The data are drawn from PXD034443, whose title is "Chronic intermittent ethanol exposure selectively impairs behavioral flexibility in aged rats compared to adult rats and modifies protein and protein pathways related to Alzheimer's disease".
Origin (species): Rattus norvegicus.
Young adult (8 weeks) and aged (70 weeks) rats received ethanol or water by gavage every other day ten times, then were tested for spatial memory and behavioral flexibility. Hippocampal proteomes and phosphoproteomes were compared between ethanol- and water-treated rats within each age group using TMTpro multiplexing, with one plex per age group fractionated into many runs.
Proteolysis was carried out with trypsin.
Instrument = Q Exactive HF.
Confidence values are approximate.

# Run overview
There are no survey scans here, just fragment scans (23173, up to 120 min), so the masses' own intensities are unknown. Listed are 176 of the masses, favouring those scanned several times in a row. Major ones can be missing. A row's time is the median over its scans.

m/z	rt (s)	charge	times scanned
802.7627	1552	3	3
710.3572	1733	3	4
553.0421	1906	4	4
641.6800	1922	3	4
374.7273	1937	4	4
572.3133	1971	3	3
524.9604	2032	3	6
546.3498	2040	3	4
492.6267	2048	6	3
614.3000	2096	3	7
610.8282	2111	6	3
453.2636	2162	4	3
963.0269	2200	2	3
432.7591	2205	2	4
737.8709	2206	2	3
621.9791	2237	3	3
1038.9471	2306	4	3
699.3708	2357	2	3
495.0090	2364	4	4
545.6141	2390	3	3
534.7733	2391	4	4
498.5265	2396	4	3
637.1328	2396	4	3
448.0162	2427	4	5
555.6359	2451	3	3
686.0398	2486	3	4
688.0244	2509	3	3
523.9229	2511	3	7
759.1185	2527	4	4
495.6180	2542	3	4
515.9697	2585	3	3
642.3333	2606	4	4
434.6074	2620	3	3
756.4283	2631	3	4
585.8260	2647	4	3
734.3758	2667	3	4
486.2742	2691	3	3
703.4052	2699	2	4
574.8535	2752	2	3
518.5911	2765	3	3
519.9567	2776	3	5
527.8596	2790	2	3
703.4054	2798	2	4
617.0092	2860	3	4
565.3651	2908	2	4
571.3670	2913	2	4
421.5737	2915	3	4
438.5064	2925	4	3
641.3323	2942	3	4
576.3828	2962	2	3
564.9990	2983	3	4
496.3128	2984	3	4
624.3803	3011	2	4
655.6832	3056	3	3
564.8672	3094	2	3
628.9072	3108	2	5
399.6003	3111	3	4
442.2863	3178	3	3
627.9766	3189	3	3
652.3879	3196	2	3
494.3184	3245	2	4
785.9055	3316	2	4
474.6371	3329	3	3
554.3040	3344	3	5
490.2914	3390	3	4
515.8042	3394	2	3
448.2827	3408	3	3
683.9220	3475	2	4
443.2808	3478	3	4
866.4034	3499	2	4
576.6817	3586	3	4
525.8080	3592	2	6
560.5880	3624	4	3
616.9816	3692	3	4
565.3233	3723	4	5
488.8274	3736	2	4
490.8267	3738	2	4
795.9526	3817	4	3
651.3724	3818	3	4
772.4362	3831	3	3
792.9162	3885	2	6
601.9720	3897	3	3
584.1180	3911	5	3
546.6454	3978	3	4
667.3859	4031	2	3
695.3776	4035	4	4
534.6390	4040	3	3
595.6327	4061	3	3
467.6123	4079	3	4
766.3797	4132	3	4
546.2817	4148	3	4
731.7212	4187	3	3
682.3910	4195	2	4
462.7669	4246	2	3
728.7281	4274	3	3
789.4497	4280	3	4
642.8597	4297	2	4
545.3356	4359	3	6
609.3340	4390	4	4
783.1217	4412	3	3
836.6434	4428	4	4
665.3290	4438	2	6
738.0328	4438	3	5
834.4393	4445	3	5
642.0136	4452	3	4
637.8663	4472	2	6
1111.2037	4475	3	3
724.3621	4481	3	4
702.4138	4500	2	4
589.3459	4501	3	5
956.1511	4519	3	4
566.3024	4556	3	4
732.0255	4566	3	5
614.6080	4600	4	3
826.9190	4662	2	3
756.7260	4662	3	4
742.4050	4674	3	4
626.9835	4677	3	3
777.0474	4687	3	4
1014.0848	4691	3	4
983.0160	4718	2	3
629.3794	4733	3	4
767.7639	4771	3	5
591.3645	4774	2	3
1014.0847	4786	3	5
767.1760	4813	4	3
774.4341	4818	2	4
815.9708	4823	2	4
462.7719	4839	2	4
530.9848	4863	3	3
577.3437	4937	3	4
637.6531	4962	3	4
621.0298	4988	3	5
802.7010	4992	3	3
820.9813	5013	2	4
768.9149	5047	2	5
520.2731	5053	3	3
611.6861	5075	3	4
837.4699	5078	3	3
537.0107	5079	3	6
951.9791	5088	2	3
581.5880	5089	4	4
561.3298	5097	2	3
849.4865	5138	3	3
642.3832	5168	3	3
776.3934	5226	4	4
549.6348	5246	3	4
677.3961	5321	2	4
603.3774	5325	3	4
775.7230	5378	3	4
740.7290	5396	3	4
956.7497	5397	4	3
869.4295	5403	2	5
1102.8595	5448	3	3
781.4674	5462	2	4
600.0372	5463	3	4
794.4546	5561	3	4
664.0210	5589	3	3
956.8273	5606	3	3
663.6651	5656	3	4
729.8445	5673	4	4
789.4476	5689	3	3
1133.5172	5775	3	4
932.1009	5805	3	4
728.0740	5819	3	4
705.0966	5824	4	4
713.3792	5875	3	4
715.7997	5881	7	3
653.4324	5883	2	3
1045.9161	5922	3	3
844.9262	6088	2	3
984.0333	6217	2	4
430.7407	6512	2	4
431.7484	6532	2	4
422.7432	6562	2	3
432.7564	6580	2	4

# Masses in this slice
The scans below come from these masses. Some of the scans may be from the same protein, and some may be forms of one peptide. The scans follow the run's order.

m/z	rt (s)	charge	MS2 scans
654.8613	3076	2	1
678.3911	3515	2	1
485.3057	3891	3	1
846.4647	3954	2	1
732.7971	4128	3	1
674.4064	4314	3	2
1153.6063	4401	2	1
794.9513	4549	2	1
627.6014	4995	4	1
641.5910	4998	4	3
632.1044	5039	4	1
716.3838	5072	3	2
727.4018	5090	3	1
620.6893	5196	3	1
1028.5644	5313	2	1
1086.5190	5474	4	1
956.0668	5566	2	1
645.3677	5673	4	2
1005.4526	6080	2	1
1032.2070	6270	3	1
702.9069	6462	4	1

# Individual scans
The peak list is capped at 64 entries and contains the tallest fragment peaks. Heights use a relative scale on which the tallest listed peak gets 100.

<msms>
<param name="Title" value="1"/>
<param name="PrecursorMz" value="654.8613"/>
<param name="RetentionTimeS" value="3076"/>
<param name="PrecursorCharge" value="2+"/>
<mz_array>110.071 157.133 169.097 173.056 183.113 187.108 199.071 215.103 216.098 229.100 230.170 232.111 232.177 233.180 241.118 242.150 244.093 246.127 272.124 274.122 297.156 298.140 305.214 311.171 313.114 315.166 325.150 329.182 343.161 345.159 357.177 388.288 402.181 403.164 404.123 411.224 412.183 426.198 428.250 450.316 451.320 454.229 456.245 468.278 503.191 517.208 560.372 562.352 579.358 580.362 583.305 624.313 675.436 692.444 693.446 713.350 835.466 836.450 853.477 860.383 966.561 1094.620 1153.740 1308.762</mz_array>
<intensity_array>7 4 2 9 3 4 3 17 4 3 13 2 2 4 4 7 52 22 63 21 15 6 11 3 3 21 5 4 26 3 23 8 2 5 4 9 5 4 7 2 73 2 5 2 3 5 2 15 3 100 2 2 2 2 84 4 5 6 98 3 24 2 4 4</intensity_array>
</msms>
Assignments:
mz,ion
451.32,y1
580.36,y2
693.45,y3
853.48,y4
966.56,y5
1094.62,y7
215.10,b2
272.12,b3
343.16,b4
456.25,b5
562.35,y2-H2O
675.44,y3-H2O
835.47,y4-H2O
836.45,y4-NH3
325.15,b4-H2O
187.11,a2
315.17,a4
428.25,a5
173.06,internal DG
242.15,internal GAL
244.09,internal DGA
246.13,internal LC[Carbamidomethyl]-CO
274.12,internal LC[Carbamidomethyl]
345.16,internal ALC[Carbamidomethyl]
357.18,internal DGAL
402.18,internal GALC[Carbamidomethyl]
403.16,internal C[Carbamidomethyl]LE
305.21,whole tag
Putative IDs:
  VDGALC[Carbamidomethyl]LEK[TMTpro]: confident

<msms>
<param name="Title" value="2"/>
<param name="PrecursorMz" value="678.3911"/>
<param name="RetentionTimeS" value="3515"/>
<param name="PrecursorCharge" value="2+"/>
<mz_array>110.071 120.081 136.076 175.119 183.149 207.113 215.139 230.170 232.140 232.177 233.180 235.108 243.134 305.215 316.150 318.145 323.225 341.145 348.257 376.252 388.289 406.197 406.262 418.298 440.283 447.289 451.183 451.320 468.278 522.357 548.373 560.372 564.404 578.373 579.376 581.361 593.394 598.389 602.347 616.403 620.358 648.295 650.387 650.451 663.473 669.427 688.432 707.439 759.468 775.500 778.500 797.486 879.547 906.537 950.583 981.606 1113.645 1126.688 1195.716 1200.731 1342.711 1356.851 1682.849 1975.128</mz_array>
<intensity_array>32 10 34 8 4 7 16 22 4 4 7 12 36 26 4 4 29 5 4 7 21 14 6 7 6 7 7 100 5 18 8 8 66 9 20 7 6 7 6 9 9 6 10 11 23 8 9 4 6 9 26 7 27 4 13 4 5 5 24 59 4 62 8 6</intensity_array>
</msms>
Assignments:
mz,ion
451.32,y1
564.40,y2
663.47,y3
778.50,y4
879.55,y5
950.58,y6
1113.65,y7
243.13,b2
406.20,b3
215.14,a2
316.15,internal TDV
451.18,internal YATD
136.08,imm. Y
305.22,whole tag
Putative IDs:
  LEYATDVLK[TMTpro]: confident

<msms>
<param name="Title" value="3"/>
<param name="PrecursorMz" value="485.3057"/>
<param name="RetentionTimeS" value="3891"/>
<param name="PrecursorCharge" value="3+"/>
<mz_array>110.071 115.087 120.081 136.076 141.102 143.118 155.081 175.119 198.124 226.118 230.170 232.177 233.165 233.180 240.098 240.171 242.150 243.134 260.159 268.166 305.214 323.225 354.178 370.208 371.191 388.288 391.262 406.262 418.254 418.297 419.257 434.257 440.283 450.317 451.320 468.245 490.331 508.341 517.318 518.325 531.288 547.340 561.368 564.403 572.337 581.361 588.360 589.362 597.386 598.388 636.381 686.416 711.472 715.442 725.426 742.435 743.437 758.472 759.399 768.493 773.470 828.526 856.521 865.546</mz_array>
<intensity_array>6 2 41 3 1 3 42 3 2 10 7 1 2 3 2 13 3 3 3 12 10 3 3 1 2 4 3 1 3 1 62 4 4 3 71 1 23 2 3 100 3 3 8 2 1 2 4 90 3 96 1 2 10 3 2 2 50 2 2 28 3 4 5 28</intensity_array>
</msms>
Assignments:
mz,ion
451.32,y1
598.39,y2
711.47,y3
768.49,y4
865.55,y5
419.26,b1
518.33,b2
589.36,b3
686.42,b4
743.44,b5
856.52,b6
581.36,y2-NH3
572.34,b3-NH3
725.43,b5-H2O
391.26,a1
490.33,a2
561.37,a3
715.44,a5
828.53,a6
155.08,internal PG
226.12,internal APG
268.17,internal VAP
120.08,imm. F
305.21,whole tag
Putative IDs:
  [TMTpro]-NVAPGIFK[TMTpro]: confident

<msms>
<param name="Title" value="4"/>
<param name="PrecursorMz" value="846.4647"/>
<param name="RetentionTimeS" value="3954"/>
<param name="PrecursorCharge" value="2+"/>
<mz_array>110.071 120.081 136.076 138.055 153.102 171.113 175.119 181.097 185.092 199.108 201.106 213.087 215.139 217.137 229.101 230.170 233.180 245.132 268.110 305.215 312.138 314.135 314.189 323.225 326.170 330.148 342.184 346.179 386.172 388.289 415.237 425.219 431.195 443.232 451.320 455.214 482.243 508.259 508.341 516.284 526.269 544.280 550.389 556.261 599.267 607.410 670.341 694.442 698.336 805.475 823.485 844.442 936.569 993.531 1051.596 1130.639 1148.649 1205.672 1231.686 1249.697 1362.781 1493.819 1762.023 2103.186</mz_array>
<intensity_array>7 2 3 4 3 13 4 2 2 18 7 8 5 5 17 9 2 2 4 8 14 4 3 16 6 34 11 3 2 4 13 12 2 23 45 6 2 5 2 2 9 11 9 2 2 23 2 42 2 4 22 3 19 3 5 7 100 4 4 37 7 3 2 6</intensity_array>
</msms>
Assignments:
mz,ion
451.32,y1
550.39,y2
607.41,y3
694.44,y4
823.49,y5
936.57,y6
1051.60,y7
1148.65,y8
1249.70,y9
1362.78,y10
1493.82,y11
199.11,b2
330.15,b3
443.23,b4
544.28,b5
805.48,y5-H2O
1130.64,y8-H2O
1231.69,y9-H2O
181.10,b2-H2O
312.14,b3-H2O
425.22,b4-H2O
526.27,b5-H2O
171.11,a2
415.24,a4
516.28,a5
185.09,internal PD-CO
201.11,internal PM-CO
213.09,internal PD
215.14,internal IT
217.14,internal MI-CO
229.10,internal PM
245.13,internal MI
314.14,internal TPD
326.17,internal PDL
342.18,internal PMI
346.18,internal MIT
455.21,internal PDLE
599.27,internal PDLESG
305.22,whole tag
Putative IDs:
  TPMITPDLESGVK[TMTpro]: confident

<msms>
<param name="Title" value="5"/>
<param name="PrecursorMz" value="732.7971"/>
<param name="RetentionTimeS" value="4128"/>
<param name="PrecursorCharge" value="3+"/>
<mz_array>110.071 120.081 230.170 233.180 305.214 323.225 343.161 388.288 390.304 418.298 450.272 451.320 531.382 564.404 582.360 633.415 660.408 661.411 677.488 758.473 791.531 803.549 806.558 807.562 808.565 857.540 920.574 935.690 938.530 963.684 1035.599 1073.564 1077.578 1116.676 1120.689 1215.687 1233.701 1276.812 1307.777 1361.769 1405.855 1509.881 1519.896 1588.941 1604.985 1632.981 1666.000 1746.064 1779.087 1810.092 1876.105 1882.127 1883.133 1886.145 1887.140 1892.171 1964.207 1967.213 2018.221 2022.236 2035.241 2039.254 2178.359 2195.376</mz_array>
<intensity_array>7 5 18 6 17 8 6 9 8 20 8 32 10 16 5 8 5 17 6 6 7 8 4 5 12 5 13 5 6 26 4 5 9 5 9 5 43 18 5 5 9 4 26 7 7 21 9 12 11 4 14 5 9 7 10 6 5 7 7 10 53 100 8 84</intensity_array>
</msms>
Assignments:
mz,ion
451.32,y1
564.40,y2
677.49,y3
791.53,y4
920.57,y5
1035.60,y6
1233.70,y8
1666.00,y9
1779.09,y10
418.30,b1
531.38,b2
963.68,b3
1276.81,b6
1405.86,b7
1519.90,b8
1632.98,b9
1746.06,b10
1215.69,y8-H2O
390.30,a1
935.69,a3
1604.99,a9
305.21,whole tag
Putative IDs:
  [TMTpro]-ILK[TMTpro]PTDENLLK[TMTpro]: confident

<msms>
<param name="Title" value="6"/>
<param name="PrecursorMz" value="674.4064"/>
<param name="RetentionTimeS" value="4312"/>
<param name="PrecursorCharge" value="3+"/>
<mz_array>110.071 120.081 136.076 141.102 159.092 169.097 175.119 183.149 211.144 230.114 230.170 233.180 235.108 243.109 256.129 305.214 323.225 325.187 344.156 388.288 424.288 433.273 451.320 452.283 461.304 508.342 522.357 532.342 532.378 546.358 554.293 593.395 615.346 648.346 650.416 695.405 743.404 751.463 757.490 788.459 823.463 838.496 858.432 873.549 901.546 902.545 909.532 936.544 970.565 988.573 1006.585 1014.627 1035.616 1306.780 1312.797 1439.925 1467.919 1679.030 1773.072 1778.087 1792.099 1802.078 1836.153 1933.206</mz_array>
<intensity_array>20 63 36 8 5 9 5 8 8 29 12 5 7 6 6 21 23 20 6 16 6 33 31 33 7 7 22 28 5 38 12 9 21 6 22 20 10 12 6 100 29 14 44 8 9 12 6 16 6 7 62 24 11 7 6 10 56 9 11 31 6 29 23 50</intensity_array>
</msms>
Assignments:
mz,ion
230.11,y2
344.16,y3
554.29,y5
433.27,b1
532.34,b2
695.41,b3
823.46,b4
936.54,b5
1035.62,b6
1467.92,b7
1792.10,b10
1439.93,a7
325.19,internal PLN
757.49,internal K[TMTpro]PLN
136.08,imm. Y
305.21,whole tag
Putative IDs:
  [TMTpro]-QVYQIVK[TMTpro]PLNPN: confident

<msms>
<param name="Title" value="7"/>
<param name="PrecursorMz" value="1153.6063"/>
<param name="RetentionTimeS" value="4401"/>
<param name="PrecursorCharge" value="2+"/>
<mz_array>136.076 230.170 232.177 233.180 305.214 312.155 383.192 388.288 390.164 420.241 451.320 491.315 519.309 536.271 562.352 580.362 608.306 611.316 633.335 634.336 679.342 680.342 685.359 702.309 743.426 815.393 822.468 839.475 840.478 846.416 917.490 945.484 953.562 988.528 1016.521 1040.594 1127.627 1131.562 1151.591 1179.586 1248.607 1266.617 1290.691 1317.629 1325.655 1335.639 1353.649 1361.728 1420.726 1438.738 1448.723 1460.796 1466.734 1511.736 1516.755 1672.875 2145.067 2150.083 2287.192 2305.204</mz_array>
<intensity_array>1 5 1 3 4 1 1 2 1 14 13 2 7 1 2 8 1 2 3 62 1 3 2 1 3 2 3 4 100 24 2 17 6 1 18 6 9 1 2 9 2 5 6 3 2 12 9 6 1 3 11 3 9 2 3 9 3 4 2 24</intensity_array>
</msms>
Assignments:
mz,ion
451.32,y1
580.36,y2
743.43,y3
840.48,y4
953.56,y5
1040.59,y6
1127.63,y7
1290.69,y8
1361.73,y9
1460.80,y10
1672.88,y12
420.24,b1
519.31,b2
634.34,b3
846.42,b5
945.48,b6
1016.52,b7
1179.59,b8
1266.62,b9
1353.65,b10
1466.73,b11
562.35,y2-H2O
822.47,y4-H2O
1248.61,b9-H2O
1335.64,b10-H2O
1448.72,b11-H2O
491.32,a2
917.49,a6
988.53,a7
1151.59,a8
1325.66,a10
1438.74,a11
312.16,internal VDP
383.19,internal PDVA
390.16,internal PYE
136.08,imm. Y
305.21,whole tag
Putative IDs:
  [TMTpro]-DVDPDVAYSSIPYEK[TMTpro]: confident

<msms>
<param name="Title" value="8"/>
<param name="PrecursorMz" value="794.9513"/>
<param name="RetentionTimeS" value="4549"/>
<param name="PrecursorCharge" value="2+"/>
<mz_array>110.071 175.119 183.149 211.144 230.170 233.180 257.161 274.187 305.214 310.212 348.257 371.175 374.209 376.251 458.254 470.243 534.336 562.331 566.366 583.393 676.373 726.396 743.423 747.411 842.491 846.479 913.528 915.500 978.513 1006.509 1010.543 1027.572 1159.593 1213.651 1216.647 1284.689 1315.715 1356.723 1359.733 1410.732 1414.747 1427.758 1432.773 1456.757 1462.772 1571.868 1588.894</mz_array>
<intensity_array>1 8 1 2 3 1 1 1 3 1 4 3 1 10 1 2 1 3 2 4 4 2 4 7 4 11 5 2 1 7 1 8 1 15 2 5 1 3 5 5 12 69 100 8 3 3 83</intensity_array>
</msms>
Assignments:
mz,ion
175.12,y1
274.19,y2
583.39,y5
743.42,y6
842.49,y7
913.53,y8
1027.57,y9
1213.65,y10
376.25,b1
562.33,b2
676.37,b3
747.41,b4
846.48,b5
1006.51,b6
1216.65,b8
1315.72,b9
257.16,y2-NH3
566.37,y5-NH3
726.40,y6-NH3
1010.54,y9-NH3
348.26,a1
534.34,a2
978.51,a6
1588.89,precursor
310.21,internal PLV
371.18,internal C[Carbamidomethyl]PL
470.24,internal VC[Carbamidomethyl]PL
305.21,whole tag
Putative IDs:
  [TMTpro]-AWNAVC[Carbamidomethyl]PLVVR: confident

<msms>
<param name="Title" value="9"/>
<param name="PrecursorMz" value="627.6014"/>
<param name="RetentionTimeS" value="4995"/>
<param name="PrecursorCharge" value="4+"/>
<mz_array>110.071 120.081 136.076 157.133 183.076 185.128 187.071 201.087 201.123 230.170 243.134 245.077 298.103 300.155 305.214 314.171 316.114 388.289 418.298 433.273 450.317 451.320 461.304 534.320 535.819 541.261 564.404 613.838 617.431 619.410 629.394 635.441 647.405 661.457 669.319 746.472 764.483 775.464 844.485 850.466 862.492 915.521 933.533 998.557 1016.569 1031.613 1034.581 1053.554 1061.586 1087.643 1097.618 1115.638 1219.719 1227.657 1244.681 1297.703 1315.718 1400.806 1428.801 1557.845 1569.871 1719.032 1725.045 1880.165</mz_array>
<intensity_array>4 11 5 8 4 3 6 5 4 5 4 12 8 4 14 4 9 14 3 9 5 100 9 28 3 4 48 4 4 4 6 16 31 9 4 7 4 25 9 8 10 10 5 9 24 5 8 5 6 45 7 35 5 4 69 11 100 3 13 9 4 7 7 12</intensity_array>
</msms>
Assignments: none made
Putative IDs: none found

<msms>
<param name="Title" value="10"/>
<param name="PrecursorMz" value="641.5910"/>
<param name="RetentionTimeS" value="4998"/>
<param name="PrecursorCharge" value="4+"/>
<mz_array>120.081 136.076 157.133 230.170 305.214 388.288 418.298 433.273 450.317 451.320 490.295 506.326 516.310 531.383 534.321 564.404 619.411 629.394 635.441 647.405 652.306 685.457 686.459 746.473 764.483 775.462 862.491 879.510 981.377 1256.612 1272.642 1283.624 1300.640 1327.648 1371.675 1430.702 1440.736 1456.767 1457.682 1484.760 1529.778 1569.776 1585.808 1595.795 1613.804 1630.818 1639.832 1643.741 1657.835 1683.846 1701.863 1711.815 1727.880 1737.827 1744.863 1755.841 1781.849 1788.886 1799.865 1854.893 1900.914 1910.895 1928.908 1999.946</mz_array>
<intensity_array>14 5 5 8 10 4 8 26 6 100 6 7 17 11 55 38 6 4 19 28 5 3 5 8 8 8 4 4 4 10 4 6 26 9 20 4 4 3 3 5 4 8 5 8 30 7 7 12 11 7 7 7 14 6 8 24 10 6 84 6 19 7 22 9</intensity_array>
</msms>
Assignments:
mz,ion
451.32,y1
564.40,y2
635.44,y3
764.48,y4
879.51,y5
1430.70,y10
1529.78,y11
1630.82,y12
1701.86,y13
1788.89,y14
433.27,b1
534.32,b2
647.41,b3
775.46,b4
862.49,b5
1300.64,b9
1371.68,b10
1484.76,b11
1613.80,b12
1799.87,b14
1928.91,b15
1999.95,b16
746.47,y4-H2O
1683.85,y13-H2O
516.31,b2-H2O
629.39,b3-H2O
1595.80,b12-H2O
1781.85,b14-H2O
1910.90,b15-H2O
506.33,a2
619.41,a3
1272.64,a9
1456.77,a11
1585.81,a12
1900.91,a15
305.21,whole tag
Putative IDs:
  [TMTpro]-QTLQSATVEAIEADEAIK[TMTpro], carrying a calcium ion in place of two protons (+37.947 Da) at an undetermined site: probable

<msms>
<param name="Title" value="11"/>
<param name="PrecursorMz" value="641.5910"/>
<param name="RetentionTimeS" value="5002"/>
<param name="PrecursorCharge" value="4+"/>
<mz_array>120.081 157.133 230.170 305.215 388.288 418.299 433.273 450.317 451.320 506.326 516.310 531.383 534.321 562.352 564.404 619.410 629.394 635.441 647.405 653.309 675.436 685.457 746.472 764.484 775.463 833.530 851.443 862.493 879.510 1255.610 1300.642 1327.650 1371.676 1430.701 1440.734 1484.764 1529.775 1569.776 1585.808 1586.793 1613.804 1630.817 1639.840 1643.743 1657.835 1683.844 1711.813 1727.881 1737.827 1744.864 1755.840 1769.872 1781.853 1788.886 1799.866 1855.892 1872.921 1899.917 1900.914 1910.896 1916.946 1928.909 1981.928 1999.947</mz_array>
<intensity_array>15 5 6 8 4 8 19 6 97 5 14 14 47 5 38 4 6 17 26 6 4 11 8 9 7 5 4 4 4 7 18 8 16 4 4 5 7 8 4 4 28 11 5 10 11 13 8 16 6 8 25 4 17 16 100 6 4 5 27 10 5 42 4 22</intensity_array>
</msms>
Same precursor as scan 10 and at about the same time. Recurring here: that scan's y2, y3, y4, y5, y10, y11, y12 and y14.
Assignments:
mz,ion
451.32,y1
564.40,y2
635.44,y3
764.48,y4
879.51,y5
1430.70,y10
1529.78,y11
1630.82,y12
1788.89,y14
1916.95,y15
433.27,b1
534.32,b2
647.41,b3
775.46,b4
862.49,b5
1300.64,b9
1371.68,b10
1484.76,b11
1613.80,b12
1799.87,b14
1928.91,b15
1999.95,b16
746.47,y4-H2O
1683.84,y13-H2O
1899.92,y15-NH3
516.31,b2-H2O
629.39,b3-H2O
1781.85,b14-H2O
1910.90,b15-H2O
1981.93,b16-H2O
506.33,a2
619.41,a3
1585.81,a12
1900.91,a15
305.22,whole tag
Putative IDs:
  [TMTpro]-QTLQSATVEAIEADEAIK[TMTpro], carrying a calcium ion in place of two protons (+37.947 Da) at an undetermined site: probable

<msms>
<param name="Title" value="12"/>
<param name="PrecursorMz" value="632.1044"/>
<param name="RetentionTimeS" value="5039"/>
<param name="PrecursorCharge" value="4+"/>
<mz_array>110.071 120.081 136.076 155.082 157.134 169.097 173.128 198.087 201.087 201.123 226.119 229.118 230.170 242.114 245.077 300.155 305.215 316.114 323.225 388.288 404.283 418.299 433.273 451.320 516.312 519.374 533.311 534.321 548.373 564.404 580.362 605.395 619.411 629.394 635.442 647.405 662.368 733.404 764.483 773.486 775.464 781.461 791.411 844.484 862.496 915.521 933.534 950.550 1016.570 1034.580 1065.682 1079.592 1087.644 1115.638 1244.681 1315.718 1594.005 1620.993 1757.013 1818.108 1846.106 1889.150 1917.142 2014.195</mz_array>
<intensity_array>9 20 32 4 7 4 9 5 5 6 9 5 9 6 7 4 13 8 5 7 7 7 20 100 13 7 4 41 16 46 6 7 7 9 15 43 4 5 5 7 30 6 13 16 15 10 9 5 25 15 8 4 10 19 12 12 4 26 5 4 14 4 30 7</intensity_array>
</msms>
Compared with scan 10, this peptide measures about 37.95 Da lighter. Shared peaks include scan 10's b2, b3, b4, b5, y1, y2, y3 and y4.
Assignments:
mz,ion
451.32,y1
564.40,y2
635.44,y3
764.48,y4
950.55,y6
1079.59,y7
433.27,b1
534.32,b2
647.41,b3
775.46,b4
862.50,b5
933.53,b6
1034.58,b7
516.31,b2-H2O
629.39,b3-H2O
844.48,b5-H2O
915.52,b6-H2O
1016.57,b7-H2O
1115.64,b8-H2O
1244.68,b9-H2O
1315.72,b10-H2O
619.41,a3
173.13,internal TV-CO
201.09,internal EA
201.12,internal TV
229.12,internal VE
245.08,internal DE
300.16,internal VEA
316.11,internal EAD
305.22,whole tag
Putative IDs:
  [TMTpro]-QTLQSATVEAIEADEAIK[TMTpro]: confident

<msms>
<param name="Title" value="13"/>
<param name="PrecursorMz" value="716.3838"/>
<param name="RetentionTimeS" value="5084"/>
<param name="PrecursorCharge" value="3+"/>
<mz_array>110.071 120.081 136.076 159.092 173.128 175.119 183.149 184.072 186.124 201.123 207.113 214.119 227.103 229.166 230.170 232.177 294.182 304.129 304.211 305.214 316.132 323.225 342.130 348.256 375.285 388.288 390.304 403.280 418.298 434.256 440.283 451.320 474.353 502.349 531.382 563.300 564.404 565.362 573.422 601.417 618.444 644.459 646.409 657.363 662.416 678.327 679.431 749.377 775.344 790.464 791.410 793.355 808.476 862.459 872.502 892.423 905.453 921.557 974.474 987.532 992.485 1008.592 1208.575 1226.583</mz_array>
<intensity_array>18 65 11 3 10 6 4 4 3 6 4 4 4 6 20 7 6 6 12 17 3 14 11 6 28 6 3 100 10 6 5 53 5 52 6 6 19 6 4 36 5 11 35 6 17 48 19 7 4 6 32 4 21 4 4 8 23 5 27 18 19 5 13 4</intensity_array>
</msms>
Assignments:
mz,ion
451.32,y1
564.40,y2
679.43,y3
808.48,y4
921.56,y5
1008.59,y6
434.26,b1
563.30,b2
678.33,b3
791.41,b4
905.45,b5
992.49,b6
1226.58,b8
790.46,y4-H2O
974.47,b6-H2O
1208.58,b8-H2O
173.13,internal SI-CO
201.12,internal SI
120.08,imm. F
305.21,whole tag
Putative IDs:
  [TMTpro]-EEDLNSFSIEDLK[TMTpro]: confident

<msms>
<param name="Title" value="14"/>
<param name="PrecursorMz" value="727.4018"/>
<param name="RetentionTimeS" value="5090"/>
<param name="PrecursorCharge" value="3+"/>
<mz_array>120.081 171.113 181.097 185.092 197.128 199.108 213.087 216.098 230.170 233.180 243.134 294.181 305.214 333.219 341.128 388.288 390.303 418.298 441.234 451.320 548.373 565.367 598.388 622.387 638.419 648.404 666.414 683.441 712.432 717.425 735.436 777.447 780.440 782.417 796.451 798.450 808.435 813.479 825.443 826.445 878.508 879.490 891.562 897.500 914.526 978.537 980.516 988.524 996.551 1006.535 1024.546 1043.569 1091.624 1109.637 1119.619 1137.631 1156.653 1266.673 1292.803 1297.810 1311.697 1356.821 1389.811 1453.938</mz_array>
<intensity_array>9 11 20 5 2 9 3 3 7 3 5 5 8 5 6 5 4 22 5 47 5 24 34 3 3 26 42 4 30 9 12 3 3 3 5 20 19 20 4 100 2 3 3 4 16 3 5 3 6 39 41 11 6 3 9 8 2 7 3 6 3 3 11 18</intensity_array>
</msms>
Assignments:
mz,ion
451.32,y1
598.39,y2
712.43,y3
813.48,y4
914.53,y5
1043.57,y6
1156.65,y7
418.30,b1
565.37,b2
666.41,b3
826.45,b4
1024.55,b6
1137.63,b7
1266.67,b8
796.45,y4-NH3
897.50,y5-NH3
648.40,b3-H2O
1006.54,b6-H2O
1119.62,b7-H2O
390.30,a1
638.42,a3
798.45,a4
996.55,a6
1109.64,a7
171.11,internal PT-CO
181.10,internal PT-H2O
199.11,internal PT
216.10,internal TN
243.13,internal LE
441.23,internal PTLE
120.08,imm. F
305.21,whole tag
Putative IDs:
  [TMTpro]-LFTC[Carbamidomethyl]PTLETTNFK[TMTpro]: confident

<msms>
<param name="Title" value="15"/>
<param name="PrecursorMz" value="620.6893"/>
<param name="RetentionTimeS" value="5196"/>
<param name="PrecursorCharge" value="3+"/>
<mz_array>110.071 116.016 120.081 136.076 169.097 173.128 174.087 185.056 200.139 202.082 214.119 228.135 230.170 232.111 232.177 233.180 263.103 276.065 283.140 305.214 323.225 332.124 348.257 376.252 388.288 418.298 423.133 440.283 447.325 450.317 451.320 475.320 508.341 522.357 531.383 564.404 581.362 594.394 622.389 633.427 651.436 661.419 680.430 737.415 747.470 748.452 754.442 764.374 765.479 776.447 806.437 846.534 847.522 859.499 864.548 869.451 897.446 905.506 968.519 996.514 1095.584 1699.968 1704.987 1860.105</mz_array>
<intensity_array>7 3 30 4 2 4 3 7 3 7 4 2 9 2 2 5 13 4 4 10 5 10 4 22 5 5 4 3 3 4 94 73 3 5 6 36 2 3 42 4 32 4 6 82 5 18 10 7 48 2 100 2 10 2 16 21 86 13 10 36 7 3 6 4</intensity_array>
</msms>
Assignments:
mz,ion
451.32,y1
564.40,y2
651.44,y3
765.48,y4
864.55,y5
376.25,b1
475.32,b2
622.39,b3
737.42,b4
897.45,b5
996.51,b6
1095.58,b7
633.43,y3-H2O
747.47,y4-H2O
748.45,y4-NH3
846.53,y5-H2O
847.52,y5-NH3
348.26,a1
447.33,a2
594.39,a3
869.45,a5
968.52,a6
174.09,internal NS-CO
202.08,internal NS
214.12,internal VN
263.10,internal FD
276.07,internal DC[Carbamidomethyl]
423.13,internal FDC[Carbamidomethyl]
120.08,imm. F
305.21,whole tag
Putative IDs:
  [TMTpro]-AVFDC[Carbamidomethyl]VVNSLK[TMTpro]: confident

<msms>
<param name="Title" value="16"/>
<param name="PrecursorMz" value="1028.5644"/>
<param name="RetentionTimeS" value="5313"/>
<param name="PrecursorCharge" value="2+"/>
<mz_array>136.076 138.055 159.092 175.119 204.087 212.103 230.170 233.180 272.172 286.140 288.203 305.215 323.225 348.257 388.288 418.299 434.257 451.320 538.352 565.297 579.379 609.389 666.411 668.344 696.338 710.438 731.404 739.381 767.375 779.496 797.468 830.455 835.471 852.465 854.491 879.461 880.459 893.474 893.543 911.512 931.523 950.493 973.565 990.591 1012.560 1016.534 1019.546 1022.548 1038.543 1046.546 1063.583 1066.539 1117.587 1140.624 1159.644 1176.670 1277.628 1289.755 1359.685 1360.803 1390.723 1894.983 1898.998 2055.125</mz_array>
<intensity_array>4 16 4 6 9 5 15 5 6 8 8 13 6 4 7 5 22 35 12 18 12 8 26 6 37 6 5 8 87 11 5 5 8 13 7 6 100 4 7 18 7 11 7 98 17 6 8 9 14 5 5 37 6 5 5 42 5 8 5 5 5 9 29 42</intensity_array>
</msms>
Assignments:
mz,ion
451.32,y1
579.38,y2
666.41,y3
779.50,y4
893.54,y5
990.59,y6
1176.67,y7
1289.76,y8
1360.80,y9
434.26,b1
565.30,b2
696.34,b3
767.38,b4
880.46,b5
1066.54,b6
1277.63,b8
1390.72,b9
973.57,y6-NH3
1159.64,y7-NH3
668.34,a3
739.38,a4
852.47,a5
1038.54,a6
212.10,internal PN
159.09,imm. W
305.22,whole tag
Putative IDs:
  [TMTpro]-EMMAIWPNLSQK[TMTpro]: confident

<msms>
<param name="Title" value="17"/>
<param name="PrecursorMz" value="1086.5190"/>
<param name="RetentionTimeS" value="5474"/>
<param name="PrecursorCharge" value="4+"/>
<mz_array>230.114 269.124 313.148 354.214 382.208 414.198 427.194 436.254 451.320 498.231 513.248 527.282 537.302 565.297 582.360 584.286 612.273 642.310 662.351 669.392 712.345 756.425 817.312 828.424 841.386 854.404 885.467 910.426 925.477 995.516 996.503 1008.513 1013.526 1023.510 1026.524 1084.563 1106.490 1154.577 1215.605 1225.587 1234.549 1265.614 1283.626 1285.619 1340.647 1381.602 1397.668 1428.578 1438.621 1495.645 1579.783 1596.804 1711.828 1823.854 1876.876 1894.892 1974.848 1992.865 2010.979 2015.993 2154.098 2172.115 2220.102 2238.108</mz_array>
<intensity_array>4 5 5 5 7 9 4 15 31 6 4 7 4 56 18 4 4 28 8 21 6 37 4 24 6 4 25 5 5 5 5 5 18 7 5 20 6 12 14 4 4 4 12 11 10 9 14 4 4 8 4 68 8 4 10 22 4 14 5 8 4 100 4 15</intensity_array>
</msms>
Assignments:
mz,ion
451.32,y1
582.36,y2
669.39,y3
756.43,y4
885.47,y5
1013.53,y6
1084.56,y7
1215.61,y8
1596.80,y13
1711.83,y14
2238.11,y19
436.25,b1
565.30,b2
662.35,b3
1381.60,b9
1438.62,b10
1495.65,b11
1992.87,b16
995.52,y6-H2O
996.50,y6-NH3
1579.78,y13-NH3
2220.10,y19-H2O
828.42,b5-H3PO4
925.48,b6-H3PO4
1026.52,b7-H3PO4
1106.49,b7-H2O
1154.58,b8-H3PO4
1234.55,b8-H2O
1283.63,b9-H3PO4
1340.65,b10-H3PO4
1397.67,b11-H3PO4
1823.85,b15-H3PO4
1894.89,b16-H3PO4
1974.85,b16-H2O
537.30,a2
230.11,internal TQ
269.12,internal PGGG
313.15,internal PSQ
382.21,internal PGGGL
414.20,internal PSTQ
427.19,internal PSQN
498.23,internal PSQNA
513.25,internal PGGGLM
527.28,internal PSTQL
642.31,internal PSTQLD
Putative IDs:
  [TMTpro]-MEPPS[Phospho]PTQEGGPSQNALPSTQLDPGGGLMAQESSMK[TMTpro]: confident

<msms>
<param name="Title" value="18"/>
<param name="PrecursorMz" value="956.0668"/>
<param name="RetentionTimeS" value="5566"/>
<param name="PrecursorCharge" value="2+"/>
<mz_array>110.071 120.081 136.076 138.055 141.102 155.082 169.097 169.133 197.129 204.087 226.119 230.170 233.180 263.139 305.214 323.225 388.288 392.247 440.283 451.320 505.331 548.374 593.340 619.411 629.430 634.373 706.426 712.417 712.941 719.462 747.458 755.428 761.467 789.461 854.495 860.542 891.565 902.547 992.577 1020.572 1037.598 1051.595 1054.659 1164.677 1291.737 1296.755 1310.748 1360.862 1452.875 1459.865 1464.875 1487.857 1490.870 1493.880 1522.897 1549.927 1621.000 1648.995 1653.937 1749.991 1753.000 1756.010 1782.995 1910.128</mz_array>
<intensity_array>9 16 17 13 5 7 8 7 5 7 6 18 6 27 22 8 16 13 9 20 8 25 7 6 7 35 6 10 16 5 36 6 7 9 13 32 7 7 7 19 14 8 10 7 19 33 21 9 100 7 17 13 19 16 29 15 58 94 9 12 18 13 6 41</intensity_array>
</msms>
Assignments:
mz,ion
263.14,y2
891.57,y5
1051.60,y6
1164.68,y7
392.25,b1
505.33,b2
634.37,b3
747.46,b4
860.54,b5
1020.57,b6
1452.88,b7
1549.93,b8
1649.00,b9
719.46,a4
992.58,a6
1621.00,a9
629.43,internal K[TMTpro]PV
706.43,internal LC[Carbamidomethyl]K[TMTpro]
789.46,internal C[Carbamidomethyl]K[TMTpro]PV
120.08,imm. F
305.21,whole tag
Putative IDs:
  [TMTpro]-SLEILC[Carbamidomethyl]K[TMTpro]PVPF: confident

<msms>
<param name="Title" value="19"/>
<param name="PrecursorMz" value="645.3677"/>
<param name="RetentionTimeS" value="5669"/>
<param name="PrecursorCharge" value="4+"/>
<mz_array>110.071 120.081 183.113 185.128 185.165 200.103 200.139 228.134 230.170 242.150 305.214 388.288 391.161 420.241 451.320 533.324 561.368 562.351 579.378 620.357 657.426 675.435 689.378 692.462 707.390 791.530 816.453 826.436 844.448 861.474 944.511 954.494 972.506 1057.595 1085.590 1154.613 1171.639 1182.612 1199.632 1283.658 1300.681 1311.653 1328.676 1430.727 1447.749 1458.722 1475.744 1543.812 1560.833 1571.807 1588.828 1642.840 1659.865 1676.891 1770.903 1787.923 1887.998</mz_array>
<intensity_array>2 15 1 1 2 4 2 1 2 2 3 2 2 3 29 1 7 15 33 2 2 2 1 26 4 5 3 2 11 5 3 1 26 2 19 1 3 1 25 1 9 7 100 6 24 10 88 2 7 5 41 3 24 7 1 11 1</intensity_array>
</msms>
Assignments:
mz,ion
451.32,y1
579.38,y2
692.46,y3
791.53,y4
420.24,b1
533.32,b2
620.36,b3
707.39,b4
844.45,b5
972.51,b6
1085.59,b7
1199.63,b8
1328.68,b9
1475.74,b10
1588.83,b11
1659.87,b12
1787.92,b13
561.37,y2-H2O
562.35,y2-NH3
675.44,y3-NH3
689.38,b4-H2O
826.44,b5-H2O
954.49,b6-H2O
1182.61,b8-NH3
1311.65,b9-NH3
1458.72,b10-NH3
1571.81,b11-NH3
1642.84,b12-NH3
1770.90,b13-NH3
816.45,a5
944.51,a6
1057.60,a7
1171.64,a8
1300.68,a9
1447.75,a10
1560.83,a11
185.13,internal LA
200.10,internal AQ
200.14,internal LN-CO
228.13,internal LN
242.15,internal QL
391.16,internal NEF
110.07,imm. H
120.08,imm. F
305.21,whole tag
Putative IDs:
  [TMTpro]-DLSSHQLNEFLAQVLQK[TMTpro]: confident

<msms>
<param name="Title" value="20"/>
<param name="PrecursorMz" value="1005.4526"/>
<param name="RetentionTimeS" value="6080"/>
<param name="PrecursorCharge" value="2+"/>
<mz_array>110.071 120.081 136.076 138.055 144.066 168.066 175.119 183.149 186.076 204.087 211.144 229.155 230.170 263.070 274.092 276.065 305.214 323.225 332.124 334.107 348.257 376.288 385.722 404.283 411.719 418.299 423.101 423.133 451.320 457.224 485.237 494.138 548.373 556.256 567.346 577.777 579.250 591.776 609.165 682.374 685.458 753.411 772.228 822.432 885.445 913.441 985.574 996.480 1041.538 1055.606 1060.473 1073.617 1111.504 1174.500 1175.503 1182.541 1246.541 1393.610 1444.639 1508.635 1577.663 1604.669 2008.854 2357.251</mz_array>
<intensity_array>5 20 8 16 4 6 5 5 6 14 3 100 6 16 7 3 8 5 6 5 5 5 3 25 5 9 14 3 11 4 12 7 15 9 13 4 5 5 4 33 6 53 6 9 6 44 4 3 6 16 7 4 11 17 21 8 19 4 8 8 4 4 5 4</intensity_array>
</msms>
Assignments:
mz,ion
229.16,y2
404.28,b1
567.35,b2
682.37,b3
753.41,b4
913.44,b5
1060.47,b6
1175.50,b7
1246.54,b8
1393.61,b9
1508.64,b10
211.14,y2-H2O
996.48,b6-CH4SO
1111.50,b7-CH4SO
1182.54,b8-CH4SO
1444.64,b10-CH4SO
1604.67,b11-CH4SO
376.29,a1
885.45,a5
263.07,internal M[Oxidation]D
276.07,internal DC[Carbamidomethyl]
334.11,internal M[Oxidation]DA
423.10,internal C[Carbamidomethyl]M[Oxidation]D
423.13,internal FDC[Carbamidomethyl]
494.14,internal DAC[Carbamidomethyl]M[Oxidation]
120.08,imm. F
136.08,imm. Y
305.21,whole tag
Putative IDs:
  [TMTpro]-VYDAC[Carbamidomethyl]M[Oxidation]DAFDC[Carbamidomethyl]LPL: confident

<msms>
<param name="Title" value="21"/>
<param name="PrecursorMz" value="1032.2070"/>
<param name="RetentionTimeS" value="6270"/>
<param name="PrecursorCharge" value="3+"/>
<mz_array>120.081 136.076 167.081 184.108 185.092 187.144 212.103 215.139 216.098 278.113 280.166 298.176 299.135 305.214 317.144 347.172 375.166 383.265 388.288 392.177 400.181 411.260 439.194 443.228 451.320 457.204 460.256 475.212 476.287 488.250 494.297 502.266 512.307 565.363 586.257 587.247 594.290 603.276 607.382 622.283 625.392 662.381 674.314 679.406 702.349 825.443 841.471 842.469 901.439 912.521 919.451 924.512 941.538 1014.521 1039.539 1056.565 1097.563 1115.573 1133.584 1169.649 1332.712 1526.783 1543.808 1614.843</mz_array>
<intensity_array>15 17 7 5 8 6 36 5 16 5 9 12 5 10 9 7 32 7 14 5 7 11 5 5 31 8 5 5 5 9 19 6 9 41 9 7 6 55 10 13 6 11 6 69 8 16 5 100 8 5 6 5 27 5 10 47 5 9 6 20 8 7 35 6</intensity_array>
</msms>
Assignments:
mz,ion
451.32,y1
565.36,y2
679.41,y3
842.47,y4
941.54,y5
1056.57,y6
1169.65,y7
1332.71,y8
1543.81,y10
1614.84,y11
216.10,b2
317.14,b3
475.21,b5
622.28,b6
919.45,b9
1133.58,b11
662.38,y3-NH3
825.44,y4-NH3
924.51,y5-NH3
1039.54,y6-NH3
1526.78,y10-NH3
299.14,b3-H2O
400.18,b4-H2O
457.20,b5-H2O
901.44,b9-H2O
1014.52,b10-H2O
1115.57,b11-H2O
594.29,a6
167.08,internal PS-H2O
184.11,internal PN-CO
185.09,internal PS
187.14,internal IT-CO
212.10,internal PN
215.14,internal IT
278.11,internal NY
280.17,internal PSL-H2O
298.18,internal PSL
375.17,internal PNY
411.26,internal PSLI
488.25,internal PNYL
512.31,internal PSLIT
603.28,internal PNYLD
625.39,internal PSLITI
702.35,internal PNYLDV
120.08,imm. F
136.08,imm. Y
305.21,whole tag
Putative IDs:
  SQTTGFPSLITIFSAPNYLDVYNNK[TMTpro]: confident

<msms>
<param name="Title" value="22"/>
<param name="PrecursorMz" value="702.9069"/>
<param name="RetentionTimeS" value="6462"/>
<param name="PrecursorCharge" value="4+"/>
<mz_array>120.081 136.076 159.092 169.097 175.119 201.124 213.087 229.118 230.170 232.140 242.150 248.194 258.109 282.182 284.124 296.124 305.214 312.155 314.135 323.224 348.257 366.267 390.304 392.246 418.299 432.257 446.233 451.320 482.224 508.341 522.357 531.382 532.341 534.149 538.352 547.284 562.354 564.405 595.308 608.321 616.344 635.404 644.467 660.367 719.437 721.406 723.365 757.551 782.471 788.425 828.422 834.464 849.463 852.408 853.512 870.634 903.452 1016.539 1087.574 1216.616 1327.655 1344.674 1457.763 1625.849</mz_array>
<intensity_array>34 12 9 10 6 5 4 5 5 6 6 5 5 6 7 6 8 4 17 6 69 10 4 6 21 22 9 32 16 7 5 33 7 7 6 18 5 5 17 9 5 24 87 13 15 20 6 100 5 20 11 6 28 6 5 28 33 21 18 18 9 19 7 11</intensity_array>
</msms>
Assignments:
mz,ion
175.12,y1
232.14,y2
432.26,y4
547.28,y5
660.37,y6
788.43,y7
903.45,y8
1016.54,y9
1087.57,y10
1216.62,y11
1344.67,y12
1457.76,y13
1625.85,y15
418.30,b1
531.38,b2
644.47,b3
757.55,b4
870.63,b5
1327.66,y12-NH3
390.30,a1
169.10,internal PA
201.12,internal SL
213.09,internal DP
229.12,internal LD
242.15,internal IQ
258.11,internal QE
282.18,internal PAI
284.12,internal DPA
296.12,internal PTD-H2O
314.14,internal PTD
482.22,internal PTDPA
595.31,internal PTDPAI
305.21,whole tag
Putative IDs:
  [TMTpro]-LLLLIPTDPAIQEALDQLDSLGR: confident

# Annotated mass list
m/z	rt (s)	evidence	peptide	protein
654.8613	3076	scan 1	VDGALC[Carbamidomethyl]LEK[TMTpro]	Hpx
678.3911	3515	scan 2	LEYATDVLK[TMTpro]	Plxna4
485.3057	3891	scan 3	[TMTpro]-NVAPGIFK[TMTpro]	Usp24
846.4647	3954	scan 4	TPMITPDLESGVK[TMTpro]	Plxna4
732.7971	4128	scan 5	[TMTpro]-ILK[TMTpro]PTDENLLK[TMTpro]	Mrpl15
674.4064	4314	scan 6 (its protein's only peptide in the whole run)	[TMTpro]-QVYQIVK[TMTpro]PLNPN	Nans (rests on one peptide)
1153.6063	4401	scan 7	[TMTpro]-DVDPDVAYSSIPYEK[TMTpro]	Lta4h
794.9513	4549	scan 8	[TMTpro]-AWNAVC[Carbamidomethyl]PLVVR	Cyria
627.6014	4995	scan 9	not assigned	-
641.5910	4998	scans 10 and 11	[TMTpro]-QTLQSATVEAIEADEAIK[TMTpro] plus a calcium ion in place of two protons (+37.947 Da), site not determined	Ppp3ca
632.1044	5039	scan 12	[TMTpro]-QTLQSATVEAIEADEAIK[TMTpro]	Ppp3ca
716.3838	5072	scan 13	[TMTpro]-EEDLNSFSIEDLK[TMTpro]	Lta4h
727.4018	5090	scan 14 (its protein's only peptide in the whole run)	[TMTpro]-LFTC[Carbamidomethyl]PTLETTNFK[TMTpro]	Vps26c (rests on one peptide)
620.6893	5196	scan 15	[TMTpro]-AVFDC[Carbamidomethyl]VVNSLK[TMTpro]	Cacna1a (or a close relative)
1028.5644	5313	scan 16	[TMTpro]-EMMAIWPNLSQK[TMTpro]	Cacna1a
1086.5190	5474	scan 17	[TMTpro]-MEPPS[Phospho]PTQEGGPSQNALPSTQLDPGGGLMAQESSMK[TMTpro]	Cacna1a
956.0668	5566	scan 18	[TMTpro]-SLEILC[Carbamidomethyl]K[TMTpro]PVPF	Mrpl15
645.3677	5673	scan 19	[TMTpro]-DLSSHQLNEFLAQVLQK[TMTpro]	Lta4h
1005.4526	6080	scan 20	[TMTpro]-VYDAC[Carbamidomethyl]M[Oxidation]DAFDC[Carbamidomethyl]LPL	Ppp3ca
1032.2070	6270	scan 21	SQTTGFPSLITIFSAPNYLDVYNNK[TMTpro]	Ppp3ca (or a close relative)
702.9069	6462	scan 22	[TMTpro]-LLLLIPTDPAIQEALDQLDSLGR	Usp24

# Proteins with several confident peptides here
- Scans 2 and 4: 2 peptides of Plexin-A4 (Plxna4, D3ZES7). These scans cover residues 1397-1405 and 1637-1649 of its 1893 residues.
- Scans 3 and 22: 2 peptides of ubiquitinyl hydrolase 1 (Usp24, A0A8I6A2B7). These scans cover residues 1121-1143 and 2375-2382 of its 2637 residues.
- Scans 5 and 18: 2 peptides of Large ribosomal subunit protein uL15m (Mrpl15, A6JFJ5). These scans cover residues 182-192 and 281-291 of its 295 residues.
- Scans 7, 13 and 19: 3 peptides of Leukotriene A-4 hydrolase (Lta4h, P30349). These scans cover residues 372-386 and 481-510 of its 611 residues.
- Scans 10, 11, 12, 20 and 21: 3 peptides of Protein phosphatase 3 catalytic subunit alpha (Ppp3ca, P63329). These scans cover residues 174-187, 294-318 and 442-459 of its 521 residues. 1 of the peptides could also come from a close relative.
- Scans 15, 16 and 17: 3 peptides of Voltage-dependent P/Q-type calcium channel subunit alpha-1A (Cacna1a, P54282). These scans cover residues 1316-1326, 1877-1888 and 1942-1977 of its 2212 residues. 1 of the peptides could also come from a close relative.